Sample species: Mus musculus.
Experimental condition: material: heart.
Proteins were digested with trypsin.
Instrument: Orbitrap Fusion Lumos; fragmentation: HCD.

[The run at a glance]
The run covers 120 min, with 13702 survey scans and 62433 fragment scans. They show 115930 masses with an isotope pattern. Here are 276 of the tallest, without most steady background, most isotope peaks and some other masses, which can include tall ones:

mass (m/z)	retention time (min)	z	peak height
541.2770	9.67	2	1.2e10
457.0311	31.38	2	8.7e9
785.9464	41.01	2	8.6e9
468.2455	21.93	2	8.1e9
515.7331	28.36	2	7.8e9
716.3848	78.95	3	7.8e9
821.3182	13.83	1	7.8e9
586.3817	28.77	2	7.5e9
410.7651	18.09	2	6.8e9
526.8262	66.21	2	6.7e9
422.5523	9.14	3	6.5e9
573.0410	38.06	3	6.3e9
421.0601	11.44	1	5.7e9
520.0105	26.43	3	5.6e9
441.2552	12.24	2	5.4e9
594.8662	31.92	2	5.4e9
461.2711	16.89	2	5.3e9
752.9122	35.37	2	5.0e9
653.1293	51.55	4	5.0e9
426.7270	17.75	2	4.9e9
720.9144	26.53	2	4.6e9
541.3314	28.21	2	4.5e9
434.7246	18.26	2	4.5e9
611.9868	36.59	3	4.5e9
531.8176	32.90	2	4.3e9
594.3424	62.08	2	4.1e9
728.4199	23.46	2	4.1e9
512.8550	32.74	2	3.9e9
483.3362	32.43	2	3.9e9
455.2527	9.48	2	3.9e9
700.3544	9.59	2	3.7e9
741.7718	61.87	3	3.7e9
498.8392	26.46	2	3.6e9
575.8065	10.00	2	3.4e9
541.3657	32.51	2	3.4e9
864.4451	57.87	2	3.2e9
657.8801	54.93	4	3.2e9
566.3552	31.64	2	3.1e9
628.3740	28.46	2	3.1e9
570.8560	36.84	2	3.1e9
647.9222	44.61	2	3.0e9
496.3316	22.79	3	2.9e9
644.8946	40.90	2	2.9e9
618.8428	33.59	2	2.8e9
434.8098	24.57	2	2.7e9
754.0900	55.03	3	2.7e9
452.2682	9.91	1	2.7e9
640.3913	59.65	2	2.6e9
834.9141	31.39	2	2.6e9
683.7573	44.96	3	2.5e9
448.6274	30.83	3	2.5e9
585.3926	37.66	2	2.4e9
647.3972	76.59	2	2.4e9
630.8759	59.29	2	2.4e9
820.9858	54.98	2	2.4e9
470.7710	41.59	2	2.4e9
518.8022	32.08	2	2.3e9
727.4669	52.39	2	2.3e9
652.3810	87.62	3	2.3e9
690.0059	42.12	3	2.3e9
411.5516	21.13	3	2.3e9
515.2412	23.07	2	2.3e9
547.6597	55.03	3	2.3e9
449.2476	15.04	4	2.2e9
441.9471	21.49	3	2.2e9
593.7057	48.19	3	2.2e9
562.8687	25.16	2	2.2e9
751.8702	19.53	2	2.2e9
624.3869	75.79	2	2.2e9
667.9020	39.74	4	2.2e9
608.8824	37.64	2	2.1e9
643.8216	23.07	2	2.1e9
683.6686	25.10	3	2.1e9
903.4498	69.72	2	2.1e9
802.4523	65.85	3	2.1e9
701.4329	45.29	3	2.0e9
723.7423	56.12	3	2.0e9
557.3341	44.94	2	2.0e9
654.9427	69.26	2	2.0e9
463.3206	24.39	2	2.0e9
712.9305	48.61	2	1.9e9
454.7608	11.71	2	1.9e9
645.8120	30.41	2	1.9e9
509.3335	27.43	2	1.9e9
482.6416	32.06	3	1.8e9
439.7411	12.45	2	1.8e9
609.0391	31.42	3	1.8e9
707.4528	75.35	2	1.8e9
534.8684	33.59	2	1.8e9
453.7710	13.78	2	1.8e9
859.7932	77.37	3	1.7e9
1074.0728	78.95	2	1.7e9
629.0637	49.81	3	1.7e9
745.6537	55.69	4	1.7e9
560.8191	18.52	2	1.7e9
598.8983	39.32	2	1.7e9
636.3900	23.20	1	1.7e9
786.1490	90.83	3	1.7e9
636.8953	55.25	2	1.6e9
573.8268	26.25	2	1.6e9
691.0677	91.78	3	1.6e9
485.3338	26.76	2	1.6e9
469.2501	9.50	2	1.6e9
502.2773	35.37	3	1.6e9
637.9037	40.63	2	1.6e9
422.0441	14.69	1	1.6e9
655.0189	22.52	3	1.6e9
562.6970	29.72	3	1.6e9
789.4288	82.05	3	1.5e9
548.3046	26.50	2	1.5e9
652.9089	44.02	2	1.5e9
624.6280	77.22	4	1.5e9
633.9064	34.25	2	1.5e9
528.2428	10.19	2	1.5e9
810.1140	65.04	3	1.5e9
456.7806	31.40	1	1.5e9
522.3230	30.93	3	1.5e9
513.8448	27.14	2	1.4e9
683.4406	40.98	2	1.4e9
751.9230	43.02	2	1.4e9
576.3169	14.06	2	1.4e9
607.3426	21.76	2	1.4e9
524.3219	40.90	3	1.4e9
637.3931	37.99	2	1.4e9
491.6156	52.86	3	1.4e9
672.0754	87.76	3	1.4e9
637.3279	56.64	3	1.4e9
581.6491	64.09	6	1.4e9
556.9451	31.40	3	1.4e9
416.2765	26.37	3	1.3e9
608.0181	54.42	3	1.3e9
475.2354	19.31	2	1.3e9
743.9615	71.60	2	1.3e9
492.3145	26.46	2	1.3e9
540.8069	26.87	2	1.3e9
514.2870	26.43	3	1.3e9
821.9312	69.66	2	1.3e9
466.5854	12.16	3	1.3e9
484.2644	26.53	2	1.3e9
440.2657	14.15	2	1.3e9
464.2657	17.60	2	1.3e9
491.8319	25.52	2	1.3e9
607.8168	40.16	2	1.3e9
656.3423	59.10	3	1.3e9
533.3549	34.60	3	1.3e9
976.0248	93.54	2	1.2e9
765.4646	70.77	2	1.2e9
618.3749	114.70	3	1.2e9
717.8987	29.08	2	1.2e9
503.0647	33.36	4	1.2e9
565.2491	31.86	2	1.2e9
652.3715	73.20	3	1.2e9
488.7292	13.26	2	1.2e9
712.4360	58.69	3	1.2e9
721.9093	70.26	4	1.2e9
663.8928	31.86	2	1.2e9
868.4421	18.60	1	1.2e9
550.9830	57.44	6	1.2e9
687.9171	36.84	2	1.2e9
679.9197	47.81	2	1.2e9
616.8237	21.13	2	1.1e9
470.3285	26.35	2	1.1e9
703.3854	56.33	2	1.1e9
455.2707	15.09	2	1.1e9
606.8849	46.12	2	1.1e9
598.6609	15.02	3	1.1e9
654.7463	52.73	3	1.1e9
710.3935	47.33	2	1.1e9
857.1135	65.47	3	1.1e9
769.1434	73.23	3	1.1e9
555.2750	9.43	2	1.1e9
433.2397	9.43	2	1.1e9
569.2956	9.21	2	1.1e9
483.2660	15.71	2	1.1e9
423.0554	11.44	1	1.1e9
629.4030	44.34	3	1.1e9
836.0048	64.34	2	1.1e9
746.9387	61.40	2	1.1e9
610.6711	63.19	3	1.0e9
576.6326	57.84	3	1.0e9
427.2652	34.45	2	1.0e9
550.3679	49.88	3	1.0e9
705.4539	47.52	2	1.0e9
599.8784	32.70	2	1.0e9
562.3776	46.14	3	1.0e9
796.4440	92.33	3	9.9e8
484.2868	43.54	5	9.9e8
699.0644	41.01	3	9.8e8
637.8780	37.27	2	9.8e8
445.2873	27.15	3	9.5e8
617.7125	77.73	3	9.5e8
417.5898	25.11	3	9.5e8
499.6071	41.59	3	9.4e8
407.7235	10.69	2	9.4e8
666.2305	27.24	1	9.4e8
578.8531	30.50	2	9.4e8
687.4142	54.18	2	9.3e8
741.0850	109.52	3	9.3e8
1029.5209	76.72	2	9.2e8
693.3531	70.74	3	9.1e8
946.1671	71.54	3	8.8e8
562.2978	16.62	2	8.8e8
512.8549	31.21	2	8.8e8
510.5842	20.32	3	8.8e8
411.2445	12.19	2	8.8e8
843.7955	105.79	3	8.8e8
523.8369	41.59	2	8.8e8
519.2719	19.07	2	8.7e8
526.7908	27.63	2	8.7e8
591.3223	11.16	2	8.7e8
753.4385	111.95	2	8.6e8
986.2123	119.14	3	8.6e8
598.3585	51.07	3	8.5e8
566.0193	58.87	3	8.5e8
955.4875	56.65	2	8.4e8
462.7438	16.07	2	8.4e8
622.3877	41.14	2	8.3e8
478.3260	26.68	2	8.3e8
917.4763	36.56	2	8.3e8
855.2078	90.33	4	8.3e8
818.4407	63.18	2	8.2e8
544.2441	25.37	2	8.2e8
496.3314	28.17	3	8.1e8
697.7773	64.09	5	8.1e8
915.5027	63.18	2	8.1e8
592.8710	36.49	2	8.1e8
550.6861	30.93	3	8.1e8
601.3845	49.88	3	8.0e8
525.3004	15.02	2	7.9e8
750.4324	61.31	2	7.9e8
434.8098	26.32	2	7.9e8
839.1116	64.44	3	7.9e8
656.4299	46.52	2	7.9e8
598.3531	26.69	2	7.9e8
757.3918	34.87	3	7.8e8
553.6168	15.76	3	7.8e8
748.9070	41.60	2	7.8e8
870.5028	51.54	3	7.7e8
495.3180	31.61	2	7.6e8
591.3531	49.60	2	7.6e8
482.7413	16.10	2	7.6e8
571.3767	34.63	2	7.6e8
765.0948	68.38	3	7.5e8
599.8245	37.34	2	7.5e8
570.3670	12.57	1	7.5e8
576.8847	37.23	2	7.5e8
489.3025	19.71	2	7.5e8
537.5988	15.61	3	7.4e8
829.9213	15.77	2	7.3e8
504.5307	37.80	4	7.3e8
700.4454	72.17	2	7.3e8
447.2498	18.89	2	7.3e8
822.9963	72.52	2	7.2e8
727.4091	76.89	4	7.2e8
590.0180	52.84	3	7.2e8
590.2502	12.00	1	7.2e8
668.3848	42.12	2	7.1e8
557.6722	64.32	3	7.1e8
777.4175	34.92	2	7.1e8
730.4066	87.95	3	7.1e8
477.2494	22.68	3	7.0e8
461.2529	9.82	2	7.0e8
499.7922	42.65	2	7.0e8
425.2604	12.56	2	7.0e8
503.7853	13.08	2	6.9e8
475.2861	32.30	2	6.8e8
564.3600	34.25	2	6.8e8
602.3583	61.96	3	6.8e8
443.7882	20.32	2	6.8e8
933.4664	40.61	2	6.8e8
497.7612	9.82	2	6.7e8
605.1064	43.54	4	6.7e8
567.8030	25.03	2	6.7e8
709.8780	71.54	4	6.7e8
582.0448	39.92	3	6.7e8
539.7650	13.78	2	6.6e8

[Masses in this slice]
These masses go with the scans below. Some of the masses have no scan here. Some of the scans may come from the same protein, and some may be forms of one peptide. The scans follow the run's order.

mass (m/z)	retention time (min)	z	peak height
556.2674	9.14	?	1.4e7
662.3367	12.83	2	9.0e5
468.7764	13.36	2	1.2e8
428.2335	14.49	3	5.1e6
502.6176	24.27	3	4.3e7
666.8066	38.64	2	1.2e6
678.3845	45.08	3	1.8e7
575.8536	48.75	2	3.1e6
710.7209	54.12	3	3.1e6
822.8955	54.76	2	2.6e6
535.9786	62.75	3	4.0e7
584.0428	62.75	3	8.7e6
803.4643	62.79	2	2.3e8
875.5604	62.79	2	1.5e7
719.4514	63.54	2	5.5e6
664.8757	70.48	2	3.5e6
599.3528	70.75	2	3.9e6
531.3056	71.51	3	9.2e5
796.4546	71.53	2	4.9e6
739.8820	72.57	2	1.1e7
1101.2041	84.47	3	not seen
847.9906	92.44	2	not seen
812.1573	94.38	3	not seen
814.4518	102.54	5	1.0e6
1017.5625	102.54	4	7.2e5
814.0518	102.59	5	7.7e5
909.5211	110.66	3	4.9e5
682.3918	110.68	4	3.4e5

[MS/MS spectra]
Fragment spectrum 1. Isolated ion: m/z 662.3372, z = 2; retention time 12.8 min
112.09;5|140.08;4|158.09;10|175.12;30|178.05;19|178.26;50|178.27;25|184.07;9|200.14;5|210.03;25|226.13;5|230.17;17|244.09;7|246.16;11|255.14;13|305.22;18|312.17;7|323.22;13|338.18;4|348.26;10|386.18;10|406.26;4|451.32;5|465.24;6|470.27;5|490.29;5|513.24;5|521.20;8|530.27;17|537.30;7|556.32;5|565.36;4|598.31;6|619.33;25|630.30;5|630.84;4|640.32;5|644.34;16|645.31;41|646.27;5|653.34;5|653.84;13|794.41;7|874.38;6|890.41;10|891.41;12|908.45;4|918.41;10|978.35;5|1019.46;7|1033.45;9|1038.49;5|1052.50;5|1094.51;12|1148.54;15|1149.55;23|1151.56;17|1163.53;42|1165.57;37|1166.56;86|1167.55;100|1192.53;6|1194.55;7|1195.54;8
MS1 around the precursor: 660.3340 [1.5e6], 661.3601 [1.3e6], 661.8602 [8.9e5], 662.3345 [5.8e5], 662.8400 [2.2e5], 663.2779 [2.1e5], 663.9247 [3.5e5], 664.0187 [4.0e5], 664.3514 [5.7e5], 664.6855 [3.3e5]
Ranking:
  [TMTpro]-TMQENSGPR - confident, 99%
Source protein: Complement C1s-1 subcomponent (C1s2, Q8CFG8) (or a close relative)
Peak annotations: [(175.12, "y1"), (1149.55, "b8"), (305.22, "cleaved tag"), (530.27, "y5"), (255.14, "y2-NH3"), (158.09, "y1-NH3"), (918.41, "y8"), (312.17, "y3-NH3"), (537.30, "b2"), (1052.50, "b7"), (513.24, "y5-NH3"), (653.34, "precursor-H2O++"), (112.09, "imm(R-NH3)"), (406.26, "b1"), (908.45, "b5")]

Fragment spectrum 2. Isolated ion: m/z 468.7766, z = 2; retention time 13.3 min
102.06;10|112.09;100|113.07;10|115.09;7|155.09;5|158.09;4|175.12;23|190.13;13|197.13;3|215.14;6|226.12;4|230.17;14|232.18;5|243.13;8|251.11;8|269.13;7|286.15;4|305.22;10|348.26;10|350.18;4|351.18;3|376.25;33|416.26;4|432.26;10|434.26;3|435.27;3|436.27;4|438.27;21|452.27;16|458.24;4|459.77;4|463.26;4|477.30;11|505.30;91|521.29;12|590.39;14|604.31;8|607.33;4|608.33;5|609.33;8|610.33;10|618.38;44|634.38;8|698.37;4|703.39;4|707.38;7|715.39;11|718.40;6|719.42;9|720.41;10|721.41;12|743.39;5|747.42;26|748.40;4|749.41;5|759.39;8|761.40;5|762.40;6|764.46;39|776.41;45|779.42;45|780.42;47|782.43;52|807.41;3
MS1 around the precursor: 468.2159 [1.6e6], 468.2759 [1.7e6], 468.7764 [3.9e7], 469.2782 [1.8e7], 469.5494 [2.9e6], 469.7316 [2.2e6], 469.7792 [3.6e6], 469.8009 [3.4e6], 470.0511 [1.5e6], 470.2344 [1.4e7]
Ranking: unidentified

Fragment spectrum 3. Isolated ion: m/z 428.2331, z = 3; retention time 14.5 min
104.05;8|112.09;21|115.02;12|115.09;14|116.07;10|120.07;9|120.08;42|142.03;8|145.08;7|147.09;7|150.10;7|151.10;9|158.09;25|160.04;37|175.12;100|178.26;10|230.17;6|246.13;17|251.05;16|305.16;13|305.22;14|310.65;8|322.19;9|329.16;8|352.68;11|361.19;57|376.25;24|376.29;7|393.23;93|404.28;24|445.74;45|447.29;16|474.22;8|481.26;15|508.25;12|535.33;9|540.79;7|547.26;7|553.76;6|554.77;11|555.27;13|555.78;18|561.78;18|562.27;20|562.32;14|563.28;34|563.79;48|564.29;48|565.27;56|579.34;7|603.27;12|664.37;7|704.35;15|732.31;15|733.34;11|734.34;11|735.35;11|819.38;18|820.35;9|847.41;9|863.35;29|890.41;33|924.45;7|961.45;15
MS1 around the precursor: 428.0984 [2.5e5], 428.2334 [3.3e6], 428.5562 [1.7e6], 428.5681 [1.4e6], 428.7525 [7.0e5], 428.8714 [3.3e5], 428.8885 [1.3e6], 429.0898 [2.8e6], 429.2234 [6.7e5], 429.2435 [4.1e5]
Ranking:
  [TMTpro]-AADRGDAFR - confident, 99%
Source protein: Small ribosomal subunit protein uS5m (Mrps5, Q99N87)
Peak annotations: [(175.12, "y1"), (393.23, "y3"), (361.19, "y6++"), (565.27, "y5"), (445.74, "b6++"), (120.08, "imm(F)"), (890.41, "y8-NH3"), (158.09, "y1-NH3"), (376.25, "b1"), (112.09, "imm(R-NH3)"), (819.38, "y7-NH3"), (447.29, "b2"), (481.26, "b7++"), (704.35, "y6-NH3"), (305.22, "cleaved tag"), (562.32, "b3"), (305.16, "y2-NH3"), (508.25, "y4"), (352.68, "y6-NH3++"), (322.19, "y2"), (329.16, "DRG internal"), (547.26, "y5-H2O")]

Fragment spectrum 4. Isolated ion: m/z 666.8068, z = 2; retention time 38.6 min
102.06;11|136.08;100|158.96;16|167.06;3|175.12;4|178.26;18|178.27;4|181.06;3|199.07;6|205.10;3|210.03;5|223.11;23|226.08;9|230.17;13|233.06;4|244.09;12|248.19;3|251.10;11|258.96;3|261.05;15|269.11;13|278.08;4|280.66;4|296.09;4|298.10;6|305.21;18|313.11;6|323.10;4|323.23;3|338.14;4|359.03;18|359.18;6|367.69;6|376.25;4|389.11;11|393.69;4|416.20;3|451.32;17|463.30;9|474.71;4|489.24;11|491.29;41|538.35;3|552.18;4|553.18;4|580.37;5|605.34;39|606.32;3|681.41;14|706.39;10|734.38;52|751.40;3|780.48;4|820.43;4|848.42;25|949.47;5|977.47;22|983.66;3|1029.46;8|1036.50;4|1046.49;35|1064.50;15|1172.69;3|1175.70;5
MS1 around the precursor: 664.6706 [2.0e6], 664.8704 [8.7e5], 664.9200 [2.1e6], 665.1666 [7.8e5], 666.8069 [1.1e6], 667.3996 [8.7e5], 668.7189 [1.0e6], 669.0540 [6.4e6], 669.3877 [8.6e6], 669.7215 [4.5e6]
Ranking:
  [TMTpro]-WNENESYS - confident, 99%
Source protein: Integrin alpha-6 (Itga6, Q61739)
Peak annotations: [(136.08, "imm(Y)"), (734.38, "b3"), (491.29, "b1"), (605.34, "b2"), (1046.49, "b6-H2O"), (848.42, "b4"), (977.47, "b5"), (305.21, "cleaved tag"), (1064.50, "b6"), (269.11, "y2"), (244.09, "NE internal"), (251.10, "y2-H2O"), (102.06, "imm(E)"), (706.39, "a3"), (226.08, "NE-H2O internal"), (463.30, "a1"), (949.47, "a5"), (820.43, "a4"), (1036.50, "a6"), (338.14, "y3-H2O")]

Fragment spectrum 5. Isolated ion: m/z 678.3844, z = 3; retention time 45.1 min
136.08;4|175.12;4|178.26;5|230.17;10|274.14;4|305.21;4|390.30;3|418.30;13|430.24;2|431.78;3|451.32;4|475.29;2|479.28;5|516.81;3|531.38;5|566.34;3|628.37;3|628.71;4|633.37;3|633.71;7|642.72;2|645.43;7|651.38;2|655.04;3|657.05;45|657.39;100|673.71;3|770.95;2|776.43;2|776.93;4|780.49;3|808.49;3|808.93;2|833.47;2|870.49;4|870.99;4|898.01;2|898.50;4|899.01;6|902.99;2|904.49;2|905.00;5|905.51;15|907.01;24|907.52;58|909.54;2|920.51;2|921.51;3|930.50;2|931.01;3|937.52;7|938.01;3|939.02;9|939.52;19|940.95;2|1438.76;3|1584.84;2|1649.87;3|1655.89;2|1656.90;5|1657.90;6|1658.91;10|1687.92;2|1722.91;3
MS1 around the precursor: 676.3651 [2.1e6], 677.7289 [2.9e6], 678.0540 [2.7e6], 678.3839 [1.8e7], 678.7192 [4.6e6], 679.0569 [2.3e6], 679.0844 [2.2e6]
Ranking:
  [TMTpro]-LINYEM[Oxidation]SK[TMTpro]RPSA - fairly confident, 90%
Source protein: Mitochondrial pyruvate carrier 1 (Mpc1, P63030)
Peak annotations: [(657.39, "precursor-CH4SO+++ isotope"), (657.05, "precursor-CH4SO+++"), (418.30, "b1"), (645.43, "b3"), (531.38, "b2"), (136.08, "imm(Y)"), (305.21, "cleaved tag"), (274.14, "y3"), (808.49, "b4"), (390.30, "a1"), (780.49, "a4"), (1438.76, "y10-CH4SO"), (431.78, "y5++"), (920.51, "b5-NH3"), (430.24, "y4"), (475.29, "y6++")]

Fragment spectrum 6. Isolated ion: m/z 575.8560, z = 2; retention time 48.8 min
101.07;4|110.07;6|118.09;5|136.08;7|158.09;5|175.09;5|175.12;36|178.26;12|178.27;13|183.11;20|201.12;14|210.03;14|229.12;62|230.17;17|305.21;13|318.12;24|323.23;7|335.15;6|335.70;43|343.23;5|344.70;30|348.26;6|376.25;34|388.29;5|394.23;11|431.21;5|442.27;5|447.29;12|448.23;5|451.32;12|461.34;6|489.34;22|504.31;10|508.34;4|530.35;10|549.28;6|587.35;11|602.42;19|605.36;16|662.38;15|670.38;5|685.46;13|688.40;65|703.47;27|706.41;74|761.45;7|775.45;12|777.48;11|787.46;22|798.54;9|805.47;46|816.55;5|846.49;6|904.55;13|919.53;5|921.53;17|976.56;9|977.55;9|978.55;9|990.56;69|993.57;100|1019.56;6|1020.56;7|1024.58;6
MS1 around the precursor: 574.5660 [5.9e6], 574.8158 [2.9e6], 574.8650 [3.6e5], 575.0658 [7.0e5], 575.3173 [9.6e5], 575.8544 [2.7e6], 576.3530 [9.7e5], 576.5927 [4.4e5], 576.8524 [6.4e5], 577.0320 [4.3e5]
Ranking:
  [TMTpro]-AIITIC[Carbamidomethyl]R - fairly confident, 90%
Source protein: Small ribosomal subunit protein uS5m (Mrps5, Q99N87)
Peak annotations: [(175.12, "y1"), (376.25, "b1"), (703.47, "b4"), (318.12, "y2-NH3"), (489.34, "b2"), (602.42, "b3"), (305.21, "cleaved tag"), (685.46, "b4-H2O"), (775.45, "y6"), (798.54, "b5-H2O"), (549.28, "y4"), (335.15, "y2"), (348.26, "a1"), (461.34, "a2"), (158.09, "y1-NH3"), (448.23, "y3"), (431.21, "y3-NH3"), (816.55, "b5")]

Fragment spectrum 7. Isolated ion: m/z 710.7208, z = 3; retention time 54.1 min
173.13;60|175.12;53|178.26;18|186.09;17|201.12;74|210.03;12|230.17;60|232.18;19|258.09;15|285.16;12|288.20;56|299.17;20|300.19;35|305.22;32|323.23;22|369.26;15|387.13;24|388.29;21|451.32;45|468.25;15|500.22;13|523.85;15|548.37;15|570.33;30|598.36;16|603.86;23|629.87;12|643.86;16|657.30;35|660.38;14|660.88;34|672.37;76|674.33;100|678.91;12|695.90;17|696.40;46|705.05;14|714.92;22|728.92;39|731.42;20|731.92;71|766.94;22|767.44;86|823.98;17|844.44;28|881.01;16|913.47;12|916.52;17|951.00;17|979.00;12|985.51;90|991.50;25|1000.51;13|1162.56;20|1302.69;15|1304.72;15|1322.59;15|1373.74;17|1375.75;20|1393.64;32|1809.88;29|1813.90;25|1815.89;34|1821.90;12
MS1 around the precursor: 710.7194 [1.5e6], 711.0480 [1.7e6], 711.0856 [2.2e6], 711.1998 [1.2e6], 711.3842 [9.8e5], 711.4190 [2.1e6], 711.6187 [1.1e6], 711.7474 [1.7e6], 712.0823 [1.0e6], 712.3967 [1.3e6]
Ranking:
  [TMTpro]-K[TMTpro]AC[Carbamidomethyl]GNFGIPC[Carbamidomethyl]ELR - confident, 99%
Source protein: Bifunctional phosphoribosylaminoimidazole carboxylase/phosphoribosylaminoimidazole succinocarboxamide synthetase (Paics, Q9DCL9)
Peak annotations: [(674.33, "y5"), (672.37, "b7++"), (288.20, "y2"), (175.12, "y1"), (728.92, "b8++"), (657.30, "y5-NH3"), (1393.64, "y12"), (305.22, "cleaved tag"), (570.33, "b5++"), (844.44, "y7"), (991.50, "y8"), (387.13, "PC[Carbamidomethyl]E internal"), (1162.56, "y10"), (643.86, "b6++"), (369.26, "b1++"), (1322.59, "y11"), (705.05, "precursor-NH3+++"), (500.22, "IPC[Carbamidomethyl]E internal"), (913.47, "b11-NH3++")]

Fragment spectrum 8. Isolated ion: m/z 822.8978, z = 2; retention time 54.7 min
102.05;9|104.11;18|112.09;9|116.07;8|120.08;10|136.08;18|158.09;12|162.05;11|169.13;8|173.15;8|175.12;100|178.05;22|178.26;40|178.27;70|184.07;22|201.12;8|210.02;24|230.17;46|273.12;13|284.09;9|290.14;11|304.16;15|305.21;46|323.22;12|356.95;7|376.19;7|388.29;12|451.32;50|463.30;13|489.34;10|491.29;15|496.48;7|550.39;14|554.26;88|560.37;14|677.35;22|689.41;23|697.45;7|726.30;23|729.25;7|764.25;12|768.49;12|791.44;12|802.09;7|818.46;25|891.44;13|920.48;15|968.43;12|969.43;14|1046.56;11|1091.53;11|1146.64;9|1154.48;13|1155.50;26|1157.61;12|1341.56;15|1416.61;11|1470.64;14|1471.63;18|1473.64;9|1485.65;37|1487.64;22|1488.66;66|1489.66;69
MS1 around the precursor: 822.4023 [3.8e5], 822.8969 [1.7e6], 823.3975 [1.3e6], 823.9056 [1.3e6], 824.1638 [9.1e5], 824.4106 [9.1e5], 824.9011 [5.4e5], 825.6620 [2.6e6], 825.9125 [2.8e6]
Ranking:
  [TMTpro]-WGELEGDTYDR - confident, 99%
Source protein: 5-cytosine rRNA methyltransferase NSUN4 (Nsun4, Q9CZ57)
Peak annotations: [(175.12, "y1"), (554.26, "y4"), (305.21, "cleaved tag"), (726.30, "y6"), (677.35, "b3"), (136.08, "imm(Y)"), (491.29, "b1"), (969.43, "y8 isotope"), (463.30, "a1"), (273.12, "y2-NH3"), (1154.48, "y10"), (158.09, "y1-NH3"), (968.43, "y8"), (290.14, "y2"), (1091.53, "b7"), (112.09, "imm(R-NH3)"), (102.05, "imm(E)")]

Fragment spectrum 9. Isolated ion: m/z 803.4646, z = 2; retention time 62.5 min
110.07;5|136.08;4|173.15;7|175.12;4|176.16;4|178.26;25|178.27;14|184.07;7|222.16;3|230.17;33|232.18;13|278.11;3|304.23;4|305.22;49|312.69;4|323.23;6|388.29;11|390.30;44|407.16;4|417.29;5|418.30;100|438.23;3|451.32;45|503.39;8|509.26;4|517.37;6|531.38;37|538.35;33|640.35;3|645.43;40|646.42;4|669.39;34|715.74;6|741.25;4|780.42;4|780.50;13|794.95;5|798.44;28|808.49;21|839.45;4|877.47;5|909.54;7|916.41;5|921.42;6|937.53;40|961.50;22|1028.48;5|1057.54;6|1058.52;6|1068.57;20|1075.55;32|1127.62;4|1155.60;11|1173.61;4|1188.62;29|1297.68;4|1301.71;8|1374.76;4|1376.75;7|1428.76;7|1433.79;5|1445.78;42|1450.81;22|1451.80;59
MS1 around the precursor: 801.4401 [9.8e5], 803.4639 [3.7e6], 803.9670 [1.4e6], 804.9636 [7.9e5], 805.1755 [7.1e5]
Compared with scan 5, the neutral mass is about 427.22 Da lighter. The peaks in common include that scan's b1, b2, b3 and b4.
Ranking:
  [TMTpro]-LINYEMSK[TMTpro] - confident, 99%
Source protein: Mitochondrial pyruvate carrier 1 (Mpc1, P63030)
Peak annotations: [(418.30, "b1"), (305.22, "cleaved tag"), (451.32, "y1"), (390.30, "a1"), (645.43, "b3"), (937.53, "b5"), (531.38, "b2"), (669.39, "y3"), (538.35, "y2"), (1075.55, "y6"), (1188.62, "y7"), (798.44, "y4"), (961.50, "y5"), (808.49, "b4"), (1068.57, "b6"), (780.50, "a4"), (1155.60, "b7"), (503.39, "a2"), (909.54, "a5"), (1058.52, "y6-NH3"), (1057.54, "y6-H2O"), (794.95, "precursor-NH3++"), (780.42, "y4-H2O"), (1127.62, "a7"), (407.16, "NYE internal"), (136.08, "imm(Y)"), (278.11, "NY internal")]

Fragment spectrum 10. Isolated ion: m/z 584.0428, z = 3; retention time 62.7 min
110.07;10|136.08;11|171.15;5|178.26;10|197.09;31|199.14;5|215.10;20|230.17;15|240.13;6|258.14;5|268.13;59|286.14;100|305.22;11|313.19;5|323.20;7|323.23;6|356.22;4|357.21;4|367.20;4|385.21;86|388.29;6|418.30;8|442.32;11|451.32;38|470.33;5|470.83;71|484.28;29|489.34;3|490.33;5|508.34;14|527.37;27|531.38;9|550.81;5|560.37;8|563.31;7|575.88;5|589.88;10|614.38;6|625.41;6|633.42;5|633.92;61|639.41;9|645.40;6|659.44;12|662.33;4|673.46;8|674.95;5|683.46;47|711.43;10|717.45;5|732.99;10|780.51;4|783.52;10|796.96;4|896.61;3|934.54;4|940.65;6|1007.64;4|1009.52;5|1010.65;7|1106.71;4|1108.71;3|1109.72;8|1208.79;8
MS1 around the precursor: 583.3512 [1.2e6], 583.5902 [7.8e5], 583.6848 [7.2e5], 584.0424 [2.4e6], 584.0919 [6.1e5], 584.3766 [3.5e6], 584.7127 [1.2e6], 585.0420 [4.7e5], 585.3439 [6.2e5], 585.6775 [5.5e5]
Ranking:
  [Acetyl]-ATAVVVNIGK[TMTpro]K[TMTpro] - confident, 99%
Source protein: Bifunctional phosphoribosylaminoimidazole carboxylase/phosphoribosylaminoimidazole succinocarboxamide synthetase (Paics, Q9DCL9)
Peak annotations: [(286.14, "b3"), (385.21, "b4"), (470.83, "y3++"), (633.92, "y6++"), (268.13, "b3-H2O"), (683.46, "y7++"), (451.32, "y1"), (197.09, "b2-H2O"), (484.28, "b5"), (527.37, "y4++"), (215.10, "b2"), (305.22, "cleaved tag"), (442.32, "y2++"), (732.99, "y8++"), (625.41, "y6-NH3++"), (940.65, "y3"), (313.19, "VVN internal"), (490.33, "GK[TMTpro] internal"), (575.88, "y5-NH3++"), (258.14, "a3"), (674.95, "y7-NH3++"), (171.15, "VV-CO internal"), (199.14, "VV internal"), (367.20, "b4-H2O"), (357.21, "a4")]

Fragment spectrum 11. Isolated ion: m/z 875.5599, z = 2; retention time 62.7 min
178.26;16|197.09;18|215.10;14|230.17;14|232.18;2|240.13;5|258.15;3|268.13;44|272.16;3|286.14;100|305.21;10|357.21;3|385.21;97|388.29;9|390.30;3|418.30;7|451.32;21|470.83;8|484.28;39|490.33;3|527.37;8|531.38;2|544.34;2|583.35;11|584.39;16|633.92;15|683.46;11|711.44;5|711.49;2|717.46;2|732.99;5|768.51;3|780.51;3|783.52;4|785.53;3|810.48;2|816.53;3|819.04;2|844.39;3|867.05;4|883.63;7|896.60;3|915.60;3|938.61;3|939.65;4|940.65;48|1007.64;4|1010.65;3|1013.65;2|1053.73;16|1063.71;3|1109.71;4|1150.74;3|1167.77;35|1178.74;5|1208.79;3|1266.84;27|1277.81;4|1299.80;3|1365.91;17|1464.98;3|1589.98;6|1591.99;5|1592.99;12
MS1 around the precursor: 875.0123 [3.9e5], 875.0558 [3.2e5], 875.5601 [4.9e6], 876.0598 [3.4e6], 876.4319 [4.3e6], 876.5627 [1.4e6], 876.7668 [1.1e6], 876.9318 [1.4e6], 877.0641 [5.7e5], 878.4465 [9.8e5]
The same neutral mass as scan 10, in a different charge state and at about the same time. The peaks in common include that scan's b3, b4, b5, y1, y3, y6++, y7++ and y8++.
Ranking:
  [Acetyl]-ATAVVVNIGK[TMTpro]K[TMTpro] - confident, 99%
Source protein: Bifunctional phosphoribosylaminoimidazole carboxylase/phosphoribosylaminoimidazole succinocarboxamide synthetase (Paics, Q9DCL9)
Peak annotations: [(286.14, "b3"), (385.21, "b4"), (940.65, "y3"), (268.13, "b3-H2O"), (484.28, "b5"), (1167.77, "y5"), (1266.84, "y6"), (451.32, "y1"), (197.09, "b2-H2O"), (1365.91, "y7"), (1053.73, "y4"), (584.39, "y5++"), (633.92, "y6++"), (215.10, "b2"), (683.46, "y7++"), (583.35, "b6"), (305.21, "cleaved tag"), (883.63, "y2"), (732.99, "y8++"), (867.05, "precursor-NH3++"), (1464.98, "y8"), (357.21, "a4"), (768.51, "y9++"), (1299.80, "b10"), (490.33, "GK[TMTpro] internal"), (1150.74, "y5-NH3"), (272.16, "TAV internal"), (258.15, "a3"), (819.04, "y10++"), (717.46, "NIGK[TMTpro] internal"), (810.48, "b8")]

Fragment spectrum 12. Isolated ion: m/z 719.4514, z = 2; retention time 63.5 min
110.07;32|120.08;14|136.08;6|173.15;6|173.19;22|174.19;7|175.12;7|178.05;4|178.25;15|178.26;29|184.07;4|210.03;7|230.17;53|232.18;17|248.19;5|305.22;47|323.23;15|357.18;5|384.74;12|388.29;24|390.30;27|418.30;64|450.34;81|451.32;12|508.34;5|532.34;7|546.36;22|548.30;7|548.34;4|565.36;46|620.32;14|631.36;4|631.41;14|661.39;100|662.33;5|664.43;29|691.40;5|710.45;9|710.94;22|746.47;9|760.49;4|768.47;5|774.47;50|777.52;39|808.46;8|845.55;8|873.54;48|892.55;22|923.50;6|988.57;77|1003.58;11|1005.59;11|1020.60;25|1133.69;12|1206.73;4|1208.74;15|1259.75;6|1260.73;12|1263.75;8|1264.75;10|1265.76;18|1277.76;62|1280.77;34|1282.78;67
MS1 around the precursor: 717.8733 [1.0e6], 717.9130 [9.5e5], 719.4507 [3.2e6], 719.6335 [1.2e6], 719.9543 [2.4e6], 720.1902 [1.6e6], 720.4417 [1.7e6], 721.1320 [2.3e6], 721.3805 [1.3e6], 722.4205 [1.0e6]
Ranking:
  [TMTpro]-LNELRGK[TMTpro] - fairly confident, 90%
Source protein: Serotransferrin (TF, Q29443, Bos taurus), a common contaminant
Peak annotations: [(661.39, "b3"), (418.30, "b1"), (774.47, "b4"), (305.22, "cleaved tag"), (777.52, "y4"), (664.43, "y3"), (390.30, "a1"), (1020.60, "y6"), (710.94, "precursor-NH3++"), (451.32, "y1"), (1003.58, "y6-NH3"), (710.45, "precursor-H2O++"), (746.47, "a4"), (532.34, "b2"), (357.18, "NEL internal"), (508.34, "y2"), (760.49, "y4-NH3")]

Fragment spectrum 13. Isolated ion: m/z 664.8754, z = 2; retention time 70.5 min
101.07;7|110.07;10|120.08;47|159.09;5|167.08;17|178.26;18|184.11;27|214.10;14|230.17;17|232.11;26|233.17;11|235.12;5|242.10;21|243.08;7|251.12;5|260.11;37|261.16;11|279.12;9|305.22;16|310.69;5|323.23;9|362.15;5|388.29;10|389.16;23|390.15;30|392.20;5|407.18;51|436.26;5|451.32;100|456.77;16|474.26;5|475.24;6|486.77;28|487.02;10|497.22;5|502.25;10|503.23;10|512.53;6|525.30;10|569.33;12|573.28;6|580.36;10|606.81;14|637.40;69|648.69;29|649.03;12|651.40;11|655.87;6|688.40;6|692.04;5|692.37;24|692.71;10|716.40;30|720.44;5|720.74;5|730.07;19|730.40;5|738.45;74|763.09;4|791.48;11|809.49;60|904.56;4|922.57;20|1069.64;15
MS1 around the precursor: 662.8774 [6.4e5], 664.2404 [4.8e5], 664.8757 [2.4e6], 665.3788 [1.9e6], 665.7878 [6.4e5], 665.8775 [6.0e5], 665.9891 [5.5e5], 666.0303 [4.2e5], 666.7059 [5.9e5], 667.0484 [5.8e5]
Ranking:
  QMFLATWK[TMTpro] - confident, 99%
Source protein: AP-1 complex subunit beta-1 (Ap1b1, O35643)
Peak annotations: [(451.32, "y1"), (738.45, "y3"), (637.40, "y2"), (809.49, "y4"), (407.18, "b3"), (120.08, "imm(F)"), (260.11, "b2"), (390.15, "b3-NH3"), (232.11, "a2"), (389.16, "b3-H2O"), (242.10, "b2-H2O"), (922.57, "y5"), (305.22, "cleaved tag"), (1069.64, "y6"), (791.48, "y4-H2O"), (261.16, "FL internal"), (233.17, "FL-CO internal"), (503.23, "b4-NH3"), (502.25, "b4-H2O"), (279.12, "MF internal"), (243.08, "b2-NH3"), (101.07, "a1"), (573.28, "b5-H2O"), (655.87, "precursor-H2O++"), (251.12, "MF-CO internal"), (159.09, "imm(W)"), (720.44, "y3-H2O"), (392.20, "MFL internal"), (904.56, "y5-H2O")]

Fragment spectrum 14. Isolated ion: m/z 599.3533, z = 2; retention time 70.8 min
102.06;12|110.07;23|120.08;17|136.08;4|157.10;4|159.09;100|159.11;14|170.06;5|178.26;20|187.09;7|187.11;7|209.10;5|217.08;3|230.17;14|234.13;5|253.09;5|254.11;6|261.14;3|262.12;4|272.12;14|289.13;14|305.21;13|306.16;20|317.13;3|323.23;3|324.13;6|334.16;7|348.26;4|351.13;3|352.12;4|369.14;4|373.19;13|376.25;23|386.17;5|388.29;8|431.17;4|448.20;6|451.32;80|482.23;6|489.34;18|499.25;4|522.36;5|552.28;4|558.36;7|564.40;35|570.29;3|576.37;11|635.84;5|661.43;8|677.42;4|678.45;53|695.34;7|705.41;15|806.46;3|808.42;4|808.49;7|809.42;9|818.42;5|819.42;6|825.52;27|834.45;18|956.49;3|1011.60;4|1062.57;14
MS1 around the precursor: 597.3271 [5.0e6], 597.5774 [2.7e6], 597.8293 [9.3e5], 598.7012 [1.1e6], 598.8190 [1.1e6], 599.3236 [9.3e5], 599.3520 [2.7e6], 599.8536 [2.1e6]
Ranking:
  SVWFNLK[TMTpro] - confident, 98%
Source protein: Small ribosomal subunit protein uS5m (Mrps5, Q99N87)
Peak annotations: [(159.09, "imm(W)"), (451.32, "y1"), (678.45, "y3"), (564.40, "y2"), (825.52, "y4"), (306.16, "WF-CO internal"), (120.08, "imm(F)"), (159.11, "a2"), (373.19, "b3"), (305.21, "cleaved tag"), (661.43, "y3-NH3"), (187.11, "b2"), (334.16, "WF internal"), (808.49, "y4-NH3"), (448.20, "WFN internal"), (262.12, "FN internal"), (1011.60, "y5")]

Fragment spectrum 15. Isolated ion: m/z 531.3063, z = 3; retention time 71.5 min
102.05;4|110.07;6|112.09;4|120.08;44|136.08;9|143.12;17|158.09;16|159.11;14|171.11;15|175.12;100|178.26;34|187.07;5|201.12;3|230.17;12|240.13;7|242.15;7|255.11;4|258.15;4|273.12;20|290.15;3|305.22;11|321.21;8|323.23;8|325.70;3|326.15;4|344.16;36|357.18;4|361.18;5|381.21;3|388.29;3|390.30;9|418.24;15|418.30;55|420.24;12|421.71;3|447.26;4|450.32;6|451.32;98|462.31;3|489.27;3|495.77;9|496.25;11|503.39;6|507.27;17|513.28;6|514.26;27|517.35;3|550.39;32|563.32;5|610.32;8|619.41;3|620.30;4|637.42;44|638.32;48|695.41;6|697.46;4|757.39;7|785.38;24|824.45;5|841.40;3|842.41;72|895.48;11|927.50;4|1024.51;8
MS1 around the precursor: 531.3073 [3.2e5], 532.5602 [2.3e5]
Ranking:
  [TMTpro]-DSMFGISVK[TMTpro] - confident, 99%
Source protein: Integrin alpha-6 (Itga6, Q61739)
Peak annotations: [(451.32, "y1"), (842.41, "b5"), (638.32, "b3"), (637.42, "y3"), (120.08, "imm(F)"), (550.39, "y2"), (785.38, "b4"), (143.12, "GI-CO internal"), (507.27, "b2"), (171.11, "GI internal"), (420.24, "b1"), (305.22, "cleaved tag"), (1024.51, "b7-H2O"), (610.32, "a3"), (240.13, "GIS-H2O internal"), (757.39, "a4"), (258.15, "GIS internal"), (620.30, "b3-H2O"), (489.27, "b2-H2O"), (201.12, "IS internal"), (619.41, "y3-H2O")]

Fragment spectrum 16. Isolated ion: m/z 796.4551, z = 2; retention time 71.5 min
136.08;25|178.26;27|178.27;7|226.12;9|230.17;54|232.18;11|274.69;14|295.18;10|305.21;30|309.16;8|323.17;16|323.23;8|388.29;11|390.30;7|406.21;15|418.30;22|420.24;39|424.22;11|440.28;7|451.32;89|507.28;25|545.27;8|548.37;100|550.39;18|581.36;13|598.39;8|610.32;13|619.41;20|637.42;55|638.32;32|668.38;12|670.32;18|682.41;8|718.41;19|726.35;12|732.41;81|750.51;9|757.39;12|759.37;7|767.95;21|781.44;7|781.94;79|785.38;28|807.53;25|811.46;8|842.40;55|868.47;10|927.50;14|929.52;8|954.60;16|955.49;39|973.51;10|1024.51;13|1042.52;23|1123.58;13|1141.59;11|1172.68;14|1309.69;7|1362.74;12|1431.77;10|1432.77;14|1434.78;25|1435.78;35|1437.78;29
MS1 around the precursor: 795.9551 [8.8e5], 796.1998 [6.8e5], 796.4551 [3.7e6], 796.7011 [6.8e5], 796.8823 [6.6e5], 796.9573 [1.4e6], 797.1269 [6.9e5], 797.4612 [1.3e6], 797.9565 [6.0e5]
The same neutral mass as scan 15, at another charge and at about the same time. Recurring here: scan 15's b1, b2, b3, b4, b5, y1, y2 and y3.
Ranking:
  [TMTpro]-DSMFGISVK[TMTpro] - confident, 99%
Source protein: Integrin alpha-6 (Itga6, Q61739)
Peak annotations: [(451.32, "y1"), (637.42, "y3"), (842.40, "b5"), (955.49, "b6"), (420.24, "b1"), (638.32, "b3"), (305.21, "cleaved tag"), (785.38, "b4"), (807.53, "y5"), (507.28, "b2"), (1042.52, "b7"), (619.41, "y3-H2O"), (550.39, "y2"), (954.60, "y6"), (927.50, "a6"), (1172.68, "y8"), (1024.51, "b7-H2O"), (610.32, "a3"), (1123.58, "b8-H2O"), (757.39, "a4"), (1141.59, "b8"), (750.51, "y4")]

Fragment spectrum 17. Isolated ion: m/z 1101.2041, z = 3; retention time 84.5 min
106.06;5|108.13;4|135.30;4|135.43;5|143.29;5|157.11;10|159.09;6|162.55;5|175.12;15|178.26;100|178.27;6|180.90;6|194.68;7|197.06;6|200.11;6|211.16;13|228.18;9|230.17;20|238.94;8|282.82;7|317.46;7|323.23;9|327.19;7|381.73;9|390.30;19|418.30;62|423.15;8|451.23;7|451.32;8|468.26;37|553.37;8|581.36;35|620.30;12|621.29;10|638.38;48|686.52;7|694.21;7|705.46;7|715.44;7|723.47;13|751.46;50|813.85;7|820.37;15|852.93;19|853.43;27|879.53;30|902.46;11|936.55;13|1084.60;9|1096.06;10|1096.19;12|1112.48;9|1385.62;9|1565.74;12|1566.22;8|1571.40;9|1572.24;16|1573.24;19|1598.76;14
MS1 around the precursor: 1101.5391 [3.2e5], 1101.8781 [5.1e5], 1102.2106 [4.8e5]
Ranking: no reliable match

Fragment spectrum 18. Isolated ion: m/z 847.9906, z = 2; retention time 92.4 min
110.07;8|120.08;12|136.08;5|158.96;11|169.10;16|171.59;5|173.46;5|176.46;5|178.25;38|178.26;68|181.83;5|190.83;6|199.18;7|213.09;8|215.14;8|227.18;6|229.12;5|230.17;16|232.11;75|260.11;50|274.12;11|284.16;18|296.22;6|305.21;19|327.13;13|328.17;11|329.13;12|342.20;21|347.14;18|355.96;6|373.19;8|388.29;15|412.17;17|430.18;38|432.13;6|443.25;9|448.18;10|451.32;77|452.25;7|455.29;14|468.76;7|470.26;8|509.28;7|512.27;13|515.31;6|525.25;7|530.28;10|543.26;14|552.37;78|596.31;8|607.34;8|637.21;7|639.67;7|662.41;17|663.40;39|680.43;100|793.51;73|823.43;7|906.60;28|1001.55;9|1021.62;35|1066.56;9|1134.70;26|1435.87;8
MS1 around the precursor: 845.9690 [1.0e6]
Ranking:
  C[Carbamidomethyl]VSTLLDLIQTK[TMTpro] - confident, 99%
Source protein: AP-1 complex subunit beta-1 (Ap1b1, O35643) (or a close relative)
Peak annotations: [(680.43, "y3"), (552.37, "y2"), (451.32, "y1"), (232.11, "a2"), (793.51, "y4"), (260.11, "b2"), (663.40, "y3-NH3"), (430.18, "b4-H2O"), (1021.62, "y6"), (906.60, "y5"), (1134.70, "y7"), (342.20, "LLD internal"), (305.21, "cleaved tag"), (347.14, "b3"), (662.41, "y3-H2O"), (455.29, "LLDL internal"), (543.26, "b5-H2O"), (329.13, "b3-H2O"), (448.18, "b4"), (443.25, "TLLD internal"), (470.26, "DLIQ internal"), (1435.87, "y10"), (215.14, "TL internal"), (199.18, "LL-CO internal"), (227.18, "LL internal"), (229.12, "LD internal")]

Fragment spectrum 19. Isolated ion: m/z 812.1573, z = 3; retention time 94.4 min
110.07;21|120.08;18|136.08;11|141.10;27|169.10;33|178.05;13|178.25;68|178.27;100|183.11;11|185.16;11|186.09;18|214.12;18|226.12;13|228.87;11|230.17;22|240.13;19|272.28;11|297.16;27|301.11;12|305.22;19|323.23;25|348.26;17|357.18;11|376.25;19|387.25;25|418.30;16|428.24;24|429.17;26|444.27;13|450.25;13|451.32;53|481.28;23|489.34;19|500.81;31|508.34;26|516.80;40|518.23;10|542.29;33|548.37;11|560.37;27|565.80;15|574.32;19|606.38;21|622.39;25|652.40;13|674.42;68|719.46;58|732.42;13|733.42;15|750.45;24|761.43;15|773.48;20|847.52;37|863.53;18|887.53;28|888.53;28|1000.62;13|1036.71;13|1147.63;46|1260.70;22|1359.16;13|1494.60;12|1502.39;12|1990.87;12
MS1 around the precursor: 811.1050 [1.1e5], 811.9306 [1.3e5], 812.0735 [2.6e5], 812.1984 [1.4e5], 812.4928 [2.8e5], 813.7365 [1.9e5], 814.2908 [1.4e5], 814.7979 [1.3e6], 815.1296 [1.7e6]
Ranking:
  [TMTpro]-LSTIQNADLIVVIQNGK[TMTpro] - confident, 99%
Source protein: ATP-dependent translocase ABCB1 (Abcb1a, P21447)
Peak annotations: [(719.46, "b4"), (451.32, "y1"), (1147.63, "b8"), (847.52, "b5"), (429.17, "QNAD internal"), (508.34, "y2"), (622.39, "y3"), (750.45, "y4"), (1260.70, "b9"), (606.38, "b3"), (305.22, "cleaved tag"), (863.53, "y5"), (418.30, "b1"), (733.42, "y4-NH3"), (301.11, "NAD internal")]

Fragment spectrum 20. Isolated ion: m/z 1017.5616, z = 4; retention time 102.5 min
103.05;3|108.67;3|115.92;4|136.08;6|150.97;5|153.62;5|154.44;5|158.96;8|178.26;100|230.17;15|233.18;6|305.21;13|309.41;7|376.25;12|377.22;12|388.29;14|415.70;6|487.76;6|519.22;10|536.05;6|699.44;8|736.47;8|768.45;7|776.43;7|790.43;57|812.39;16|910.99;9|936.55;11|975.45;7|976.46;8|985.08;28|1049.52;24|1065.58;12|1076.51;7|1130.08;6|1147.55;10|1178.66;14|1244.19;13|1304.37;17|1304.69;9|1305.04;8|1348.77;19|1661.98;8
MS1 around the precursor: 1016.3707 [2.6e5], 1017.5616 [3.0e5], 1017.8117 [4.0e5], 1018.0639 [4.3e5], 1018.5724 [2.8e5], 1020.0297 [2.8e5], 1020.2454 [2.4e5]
Ranking:
  [TMTpro]-AC[Carbamidomethyl]FEYTAK[TMTpro]PSGYNPPISILGILEAEK[TMTpro]ER isolated at M+1 - confident, 99%
Source protein: Integrin alpha-6 (Itga6, Q61739)
Peak annotations: [(790.43, "b8++"), (985.08, "y15++"), (1049.52, "b13++"), (1348.77, "y9"), (812.39, "b4"), (1178.66, "y7"), (305.21, "cleaved tag"), (1244.19, "y20++"), (376.25, "b1"), (1065.58, "y6"), (936.55, "y5"), (1147.55, "b7"), (519.22, "PSGYN internal"), (910.99, "b11++"), (1661.98, "y12"), (736.47, "y3"), (976.46, "b5 isotope"), (1076.51, "b6"), (768.45, "y18+++"), (975.45, "b5"), (136.08, "imm(Y)")]

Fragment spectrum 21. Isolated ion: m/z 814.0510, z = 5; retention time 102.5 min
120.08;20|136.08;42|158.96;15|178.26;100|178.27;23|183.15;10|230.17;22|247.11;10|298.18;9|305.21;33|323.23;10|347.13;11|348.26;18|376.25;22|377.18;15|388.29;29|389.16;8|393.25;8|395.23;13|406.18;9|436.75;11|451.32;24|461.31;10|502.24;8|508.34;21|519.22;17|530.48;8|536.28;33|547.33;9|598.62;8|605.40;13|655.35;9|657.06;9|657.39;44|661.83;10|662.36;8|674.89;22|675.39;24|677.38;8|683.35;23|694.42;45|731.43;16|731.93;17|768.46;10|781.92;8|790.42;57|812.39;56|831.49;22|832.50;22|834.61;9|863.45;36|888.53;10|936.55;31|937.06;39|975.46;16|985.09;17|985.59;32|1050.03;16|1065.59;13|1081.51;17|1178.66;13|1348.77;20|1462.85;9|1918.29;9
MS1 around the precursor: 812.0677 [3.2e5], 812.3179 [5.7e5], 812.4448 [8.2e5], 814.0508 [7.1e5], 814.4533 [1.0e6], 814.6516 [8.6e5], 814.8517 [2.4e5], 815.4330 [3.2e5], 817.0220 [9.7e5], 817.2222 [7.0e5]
Ranking:
  [TMTpro]-AC[Carbamidomethyl]FEYTAK[TMTpro]PSGYNPPISILGILEAEK[TMTpro]ER - fairly confident, 90%
Source protein: Integrin alpha-6 (Itga6, Q61739)
Peak annotations: [(790.42, "b8++"), (812.39, "b4"), (136.08, "imm(Y)"), (536.28, "b2"), (305.21, "cleaved tag"), (985.59, "y15++ isotope"), (675.39, "y9++ isotope"), (683.35, "b3"), (376.25, "b1"), (674.89, "y9++"), (831.49, "y12++"), (1348.77, "y9"), (120.08, "imm(F)"), (348.26, "a1"), (519.22, "PSGYN internal"), (985.09, "y15++"), (731.93, "y10++ isotope"), (975.46, "b5"), (731.43, "y10++"), (395.23, "PPIS internal"), (1065.59, "y6"), (605.40, "TAK[TMTpro] internal"), (1178.66, "y7"), (768.46, "YTAK[TMTpro] internal"), (298.18, "PIS internal"), (657.06, "y15+++"), (655.35, "a3"), (781.92, "b8-NH3++")]

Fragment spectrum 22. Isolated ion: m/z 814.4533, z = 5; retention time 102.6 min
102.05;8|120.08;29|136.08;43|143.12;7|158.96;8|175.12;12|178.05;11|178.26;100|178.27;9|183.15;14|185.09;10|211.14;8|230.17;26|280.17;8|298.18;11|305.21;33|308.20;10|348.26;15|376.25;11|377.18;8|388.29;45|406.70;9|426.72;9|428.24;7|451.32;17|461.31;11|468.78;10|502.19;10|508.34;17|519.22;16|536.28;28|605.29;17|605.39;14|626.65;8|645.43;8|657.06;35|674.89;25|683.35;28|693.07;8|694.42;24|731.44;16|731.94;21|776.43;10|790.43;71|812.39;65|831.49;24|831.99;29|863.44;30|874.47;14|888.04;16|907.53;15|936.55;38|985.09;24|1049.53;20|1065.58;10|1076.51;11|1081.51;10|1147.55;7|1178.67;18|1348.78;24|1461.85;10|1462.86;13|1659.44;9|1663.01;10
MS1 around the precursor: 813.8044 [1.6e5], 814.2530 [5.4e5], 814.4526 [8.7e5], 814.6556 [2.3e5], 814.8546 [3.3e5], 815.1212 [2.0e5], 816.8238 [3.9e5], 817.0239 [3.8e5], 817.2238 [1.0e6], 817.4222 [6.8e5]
Ranking:
  [TMTpro]-AC[Carbamidomethyl]FEYTAK[TMTpro]PSGYNPPISILGILEAEK[TMTpro]ER isolated at M+2 - confident, 99%
Source protein: Integrin alpha-6 (Itga6, Q61739)
Peak annotations: [(790.43, "b8++"), (812.39, "b4"), (136.08, "imm(Y)"), (936.55, "y5"), (657.06, "y15+++"), (305.21, "cleaved tag"), (120.08, "imm(F)"), (831.99, "y12++ isotope"), (536.28, "b2"), (683.35, "b3"), (674.89, "y9++"), (985.09, "y15++"), (1348.78, "y9"), (831.49, "y12++"), (731.94, "y10++ isotope"), (1049.53, "b13++"), (1178.67, "y7"), (731.44, "y10++"), (888.04, "y13++"), (519.22, "PSGYN internal"), (348.26, "a1"), (605.39, "TAK[TMTpro] internal"), (183.15, "PI-CO internal"), (1462.86, "y10 isotope"), (175.12, "y1"), (376.25, "b1"), (298.18, "PIS internal"), (1076.51, "b6"), (1461.85, "y10"), (308.20, "PPI internal"), (1065.58, "y6"), (185.09, "PS internal"), (468.78, "y5++"), (102.05, "imm(E)"), (211.14, "PI internal"), (280.17, "PIS-H2O internal"), (1147.55, "b7")]

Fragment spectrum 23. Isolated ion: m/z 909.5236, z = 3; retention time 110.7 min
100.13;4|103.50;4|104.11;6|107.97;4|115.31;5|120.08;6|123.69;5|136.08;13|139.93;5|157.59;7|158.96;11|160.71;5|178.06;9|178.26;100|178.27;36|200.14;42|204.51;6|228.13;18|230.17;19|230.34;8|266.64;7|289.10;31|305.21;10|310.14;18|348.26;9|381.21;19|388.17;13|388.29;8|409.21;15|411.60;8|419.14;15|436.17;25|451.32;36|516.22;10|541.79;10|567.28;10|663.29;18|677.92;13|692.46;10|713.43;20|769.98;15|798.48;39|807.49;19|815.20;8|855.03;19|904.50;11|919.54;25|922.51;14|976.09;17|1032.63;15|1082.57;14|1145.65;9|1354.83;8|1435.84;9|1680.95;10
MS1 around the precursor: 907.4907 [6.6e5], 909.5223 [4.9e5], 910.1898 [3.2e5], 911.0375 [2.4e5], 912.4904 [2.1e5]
Ranking:
  NIC[Carbamidomethyl]QFLIEIGLAK[TMTpro]DDQLK[TMTpro] - confident, 99%
Source protein: Eukaryotic translation initiation factor 1 (Eif1, P48024)
Peak annotations: [(200.14, "a2"), (798.48, "y9++"), (451.32, "y1"), (289.10, "C[Carbamidomethyl]Q internal"), (919.54, "y11++"), (436.17, "C[Carbamidomethyl]QF internal"), (713.43, "y7++"), (807.49, "y4"), (855.03, "y10++"), (663.29, "b5"), (228.13, "b2"), (976.09, "y12++"), (1032.63, "y13++"), (769.98, "y8++"), (922.51, "y5"), (388.17, "b3"), (677.92, "y6++"), (904.50, "y5-H2O"), (516.22, "b4"), (305.21, "cleaved tag"), (692.46, "y3"), (1354.83, "y6"), (120.08, "imm(F)")]

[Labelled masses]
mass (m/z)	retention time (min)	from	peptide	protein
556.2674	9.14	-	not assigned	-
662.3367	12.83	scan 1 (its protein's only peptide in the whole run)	[TMTpro]-TMQENSGPR	C1s2 (or a close relative) (rests on one peptide)
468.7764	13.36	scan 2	not assigned	-
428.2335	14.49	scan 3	[TMTpro]-AADRGDAFR	Mrps5
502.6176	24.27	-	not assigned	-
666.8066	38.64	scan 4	[TMTpro]-WNENESYS	Itga6
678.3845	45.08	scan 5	[TMTpro]-LINYEM[Oxidation]SK[TMTpro]RPSA	Mpc1
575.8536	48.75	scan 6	[TMTpro]-AIITIC[Carbamidomethyl]R	Mrps5
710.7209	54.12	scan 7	[TMTpro]-K[TMTpro]AC[Carbamidomethyl]GNFGIPC[Carbamidomethyl]ELR	Paics
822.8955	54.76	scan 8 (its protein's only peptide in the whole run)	[TMTpro]-WGELEGDTYDR	Nsun4 (rests on one peptide)
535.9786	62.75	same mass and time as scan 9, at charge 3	[TMTpro]-LINYEMSK[TMTpro]	Mpc1
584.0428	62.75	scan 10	[Acetyl]-ATAVVVNIGK[TMTpro]K[TMTpro]	Paics
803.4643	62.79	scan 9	[TMTpro]-LINYEMSK[TMTpro]	Mpc1
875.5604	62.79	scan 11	[Acetyl]-ATAVVVNIGK[TMTpro]K[TMTpro]	Paics
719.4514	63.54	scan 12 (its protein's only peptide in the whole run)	[TMTpro]-LNELRGK[TMTpro]	TF of Bos taurus, a contaminant (rests on one peptide)
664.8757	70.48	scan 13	QMFLATWK[TMTpro]	Ap1b1
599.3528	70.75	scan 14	SVWFNLK[TMTpro]	Mrps5
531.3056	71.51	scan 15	[TMTpro]-DSMFGISVK[TMTpro]	Itga6
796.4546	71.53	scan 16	[TMTpro]-DSMFGISVK[TMTpro]	Itga6
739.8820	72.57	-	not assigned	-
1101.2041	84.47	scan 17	not assigned	-
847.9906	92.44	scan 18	C[Carbamidomethyl]VSTLLDLIQTK[TMTpro]	Ap1b1 (or a close relative)
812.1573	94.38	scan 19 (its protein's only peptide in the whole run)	[TMTpro]-LSTIQNADLIVVIQNGK[TMTpro]	Abcb1a (rests on one peptide)
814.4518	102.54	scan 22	[TMTpro]-AC[Carbamidomethyl]FEYTAK[TMTpro]PSGYNPPISILGILEAEK[TMTpro]ER isolated at M+2	Itga6
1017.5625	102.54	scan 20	[TMTpro]-AC[Carbamidomethyl]FEYTAK[TMTpro]PSGYNPPISILGILEAEK[TMTpro]ER isolated at M+1	Itga6
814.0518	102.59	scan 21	[TMTpro]-AC[Carbamidomethyl]FEYTAK[TMTpro]PSGYNPPISILGILEAEK[TMTpro]ER	Itga6
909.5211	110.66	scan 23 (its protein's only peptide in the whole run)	NIC[Carbamidomethyl]QFLIEIGLAK[TMTpro]DDQLK[TMTpro]	Eif1 (rests on one peptide)
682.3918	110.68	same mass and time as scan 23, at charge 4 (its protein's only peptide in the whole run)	NIC[Carbamidomethyl]QFLIEIGLAK[TMTpro]DDQLK[TMTpro]	Eif1 (rests on one peptide)

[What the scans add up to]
- Scans 3, 6 and 14: 3 peptides of Small ribosomal subunit protein uS5m (Mrps5, Q99N87). These scans cover residues 263-271, 321-327 and 422-428 of its 432 residues.
- Scans 4, 15, 16, 20, 21 and 22: 3 peptides of Integrin alpha-6 (Itga6, Q61739). These scans cover residues 374-382, 501-528 and 1084-1091 of its 1091 residues.
- Scans 5 and 9: 2 peptides of Mitochondrial pyruvate carrier 1 (Mpc1, P63030). These scans cover residues 98-109 of its 109 residues.
- Scans 7, 10 and 11: 2 peptides of Bifunctional phosphoribosylaminoimidazole carboxylase/phosphoribosylaminoimidazole succinocarboxamide synthetase (Paics, Q9DCL9). These scans cover residues 2-12 and 286-298 of its 425 residues.
- Scans 13 and 18: 2 peptides of AP-1 complex subunit beta-1 (Ap1b1, O35643). These scans cover residues 391-402 and 841-848 of its 943 residues. 1 of the peptides could also come from a close relative.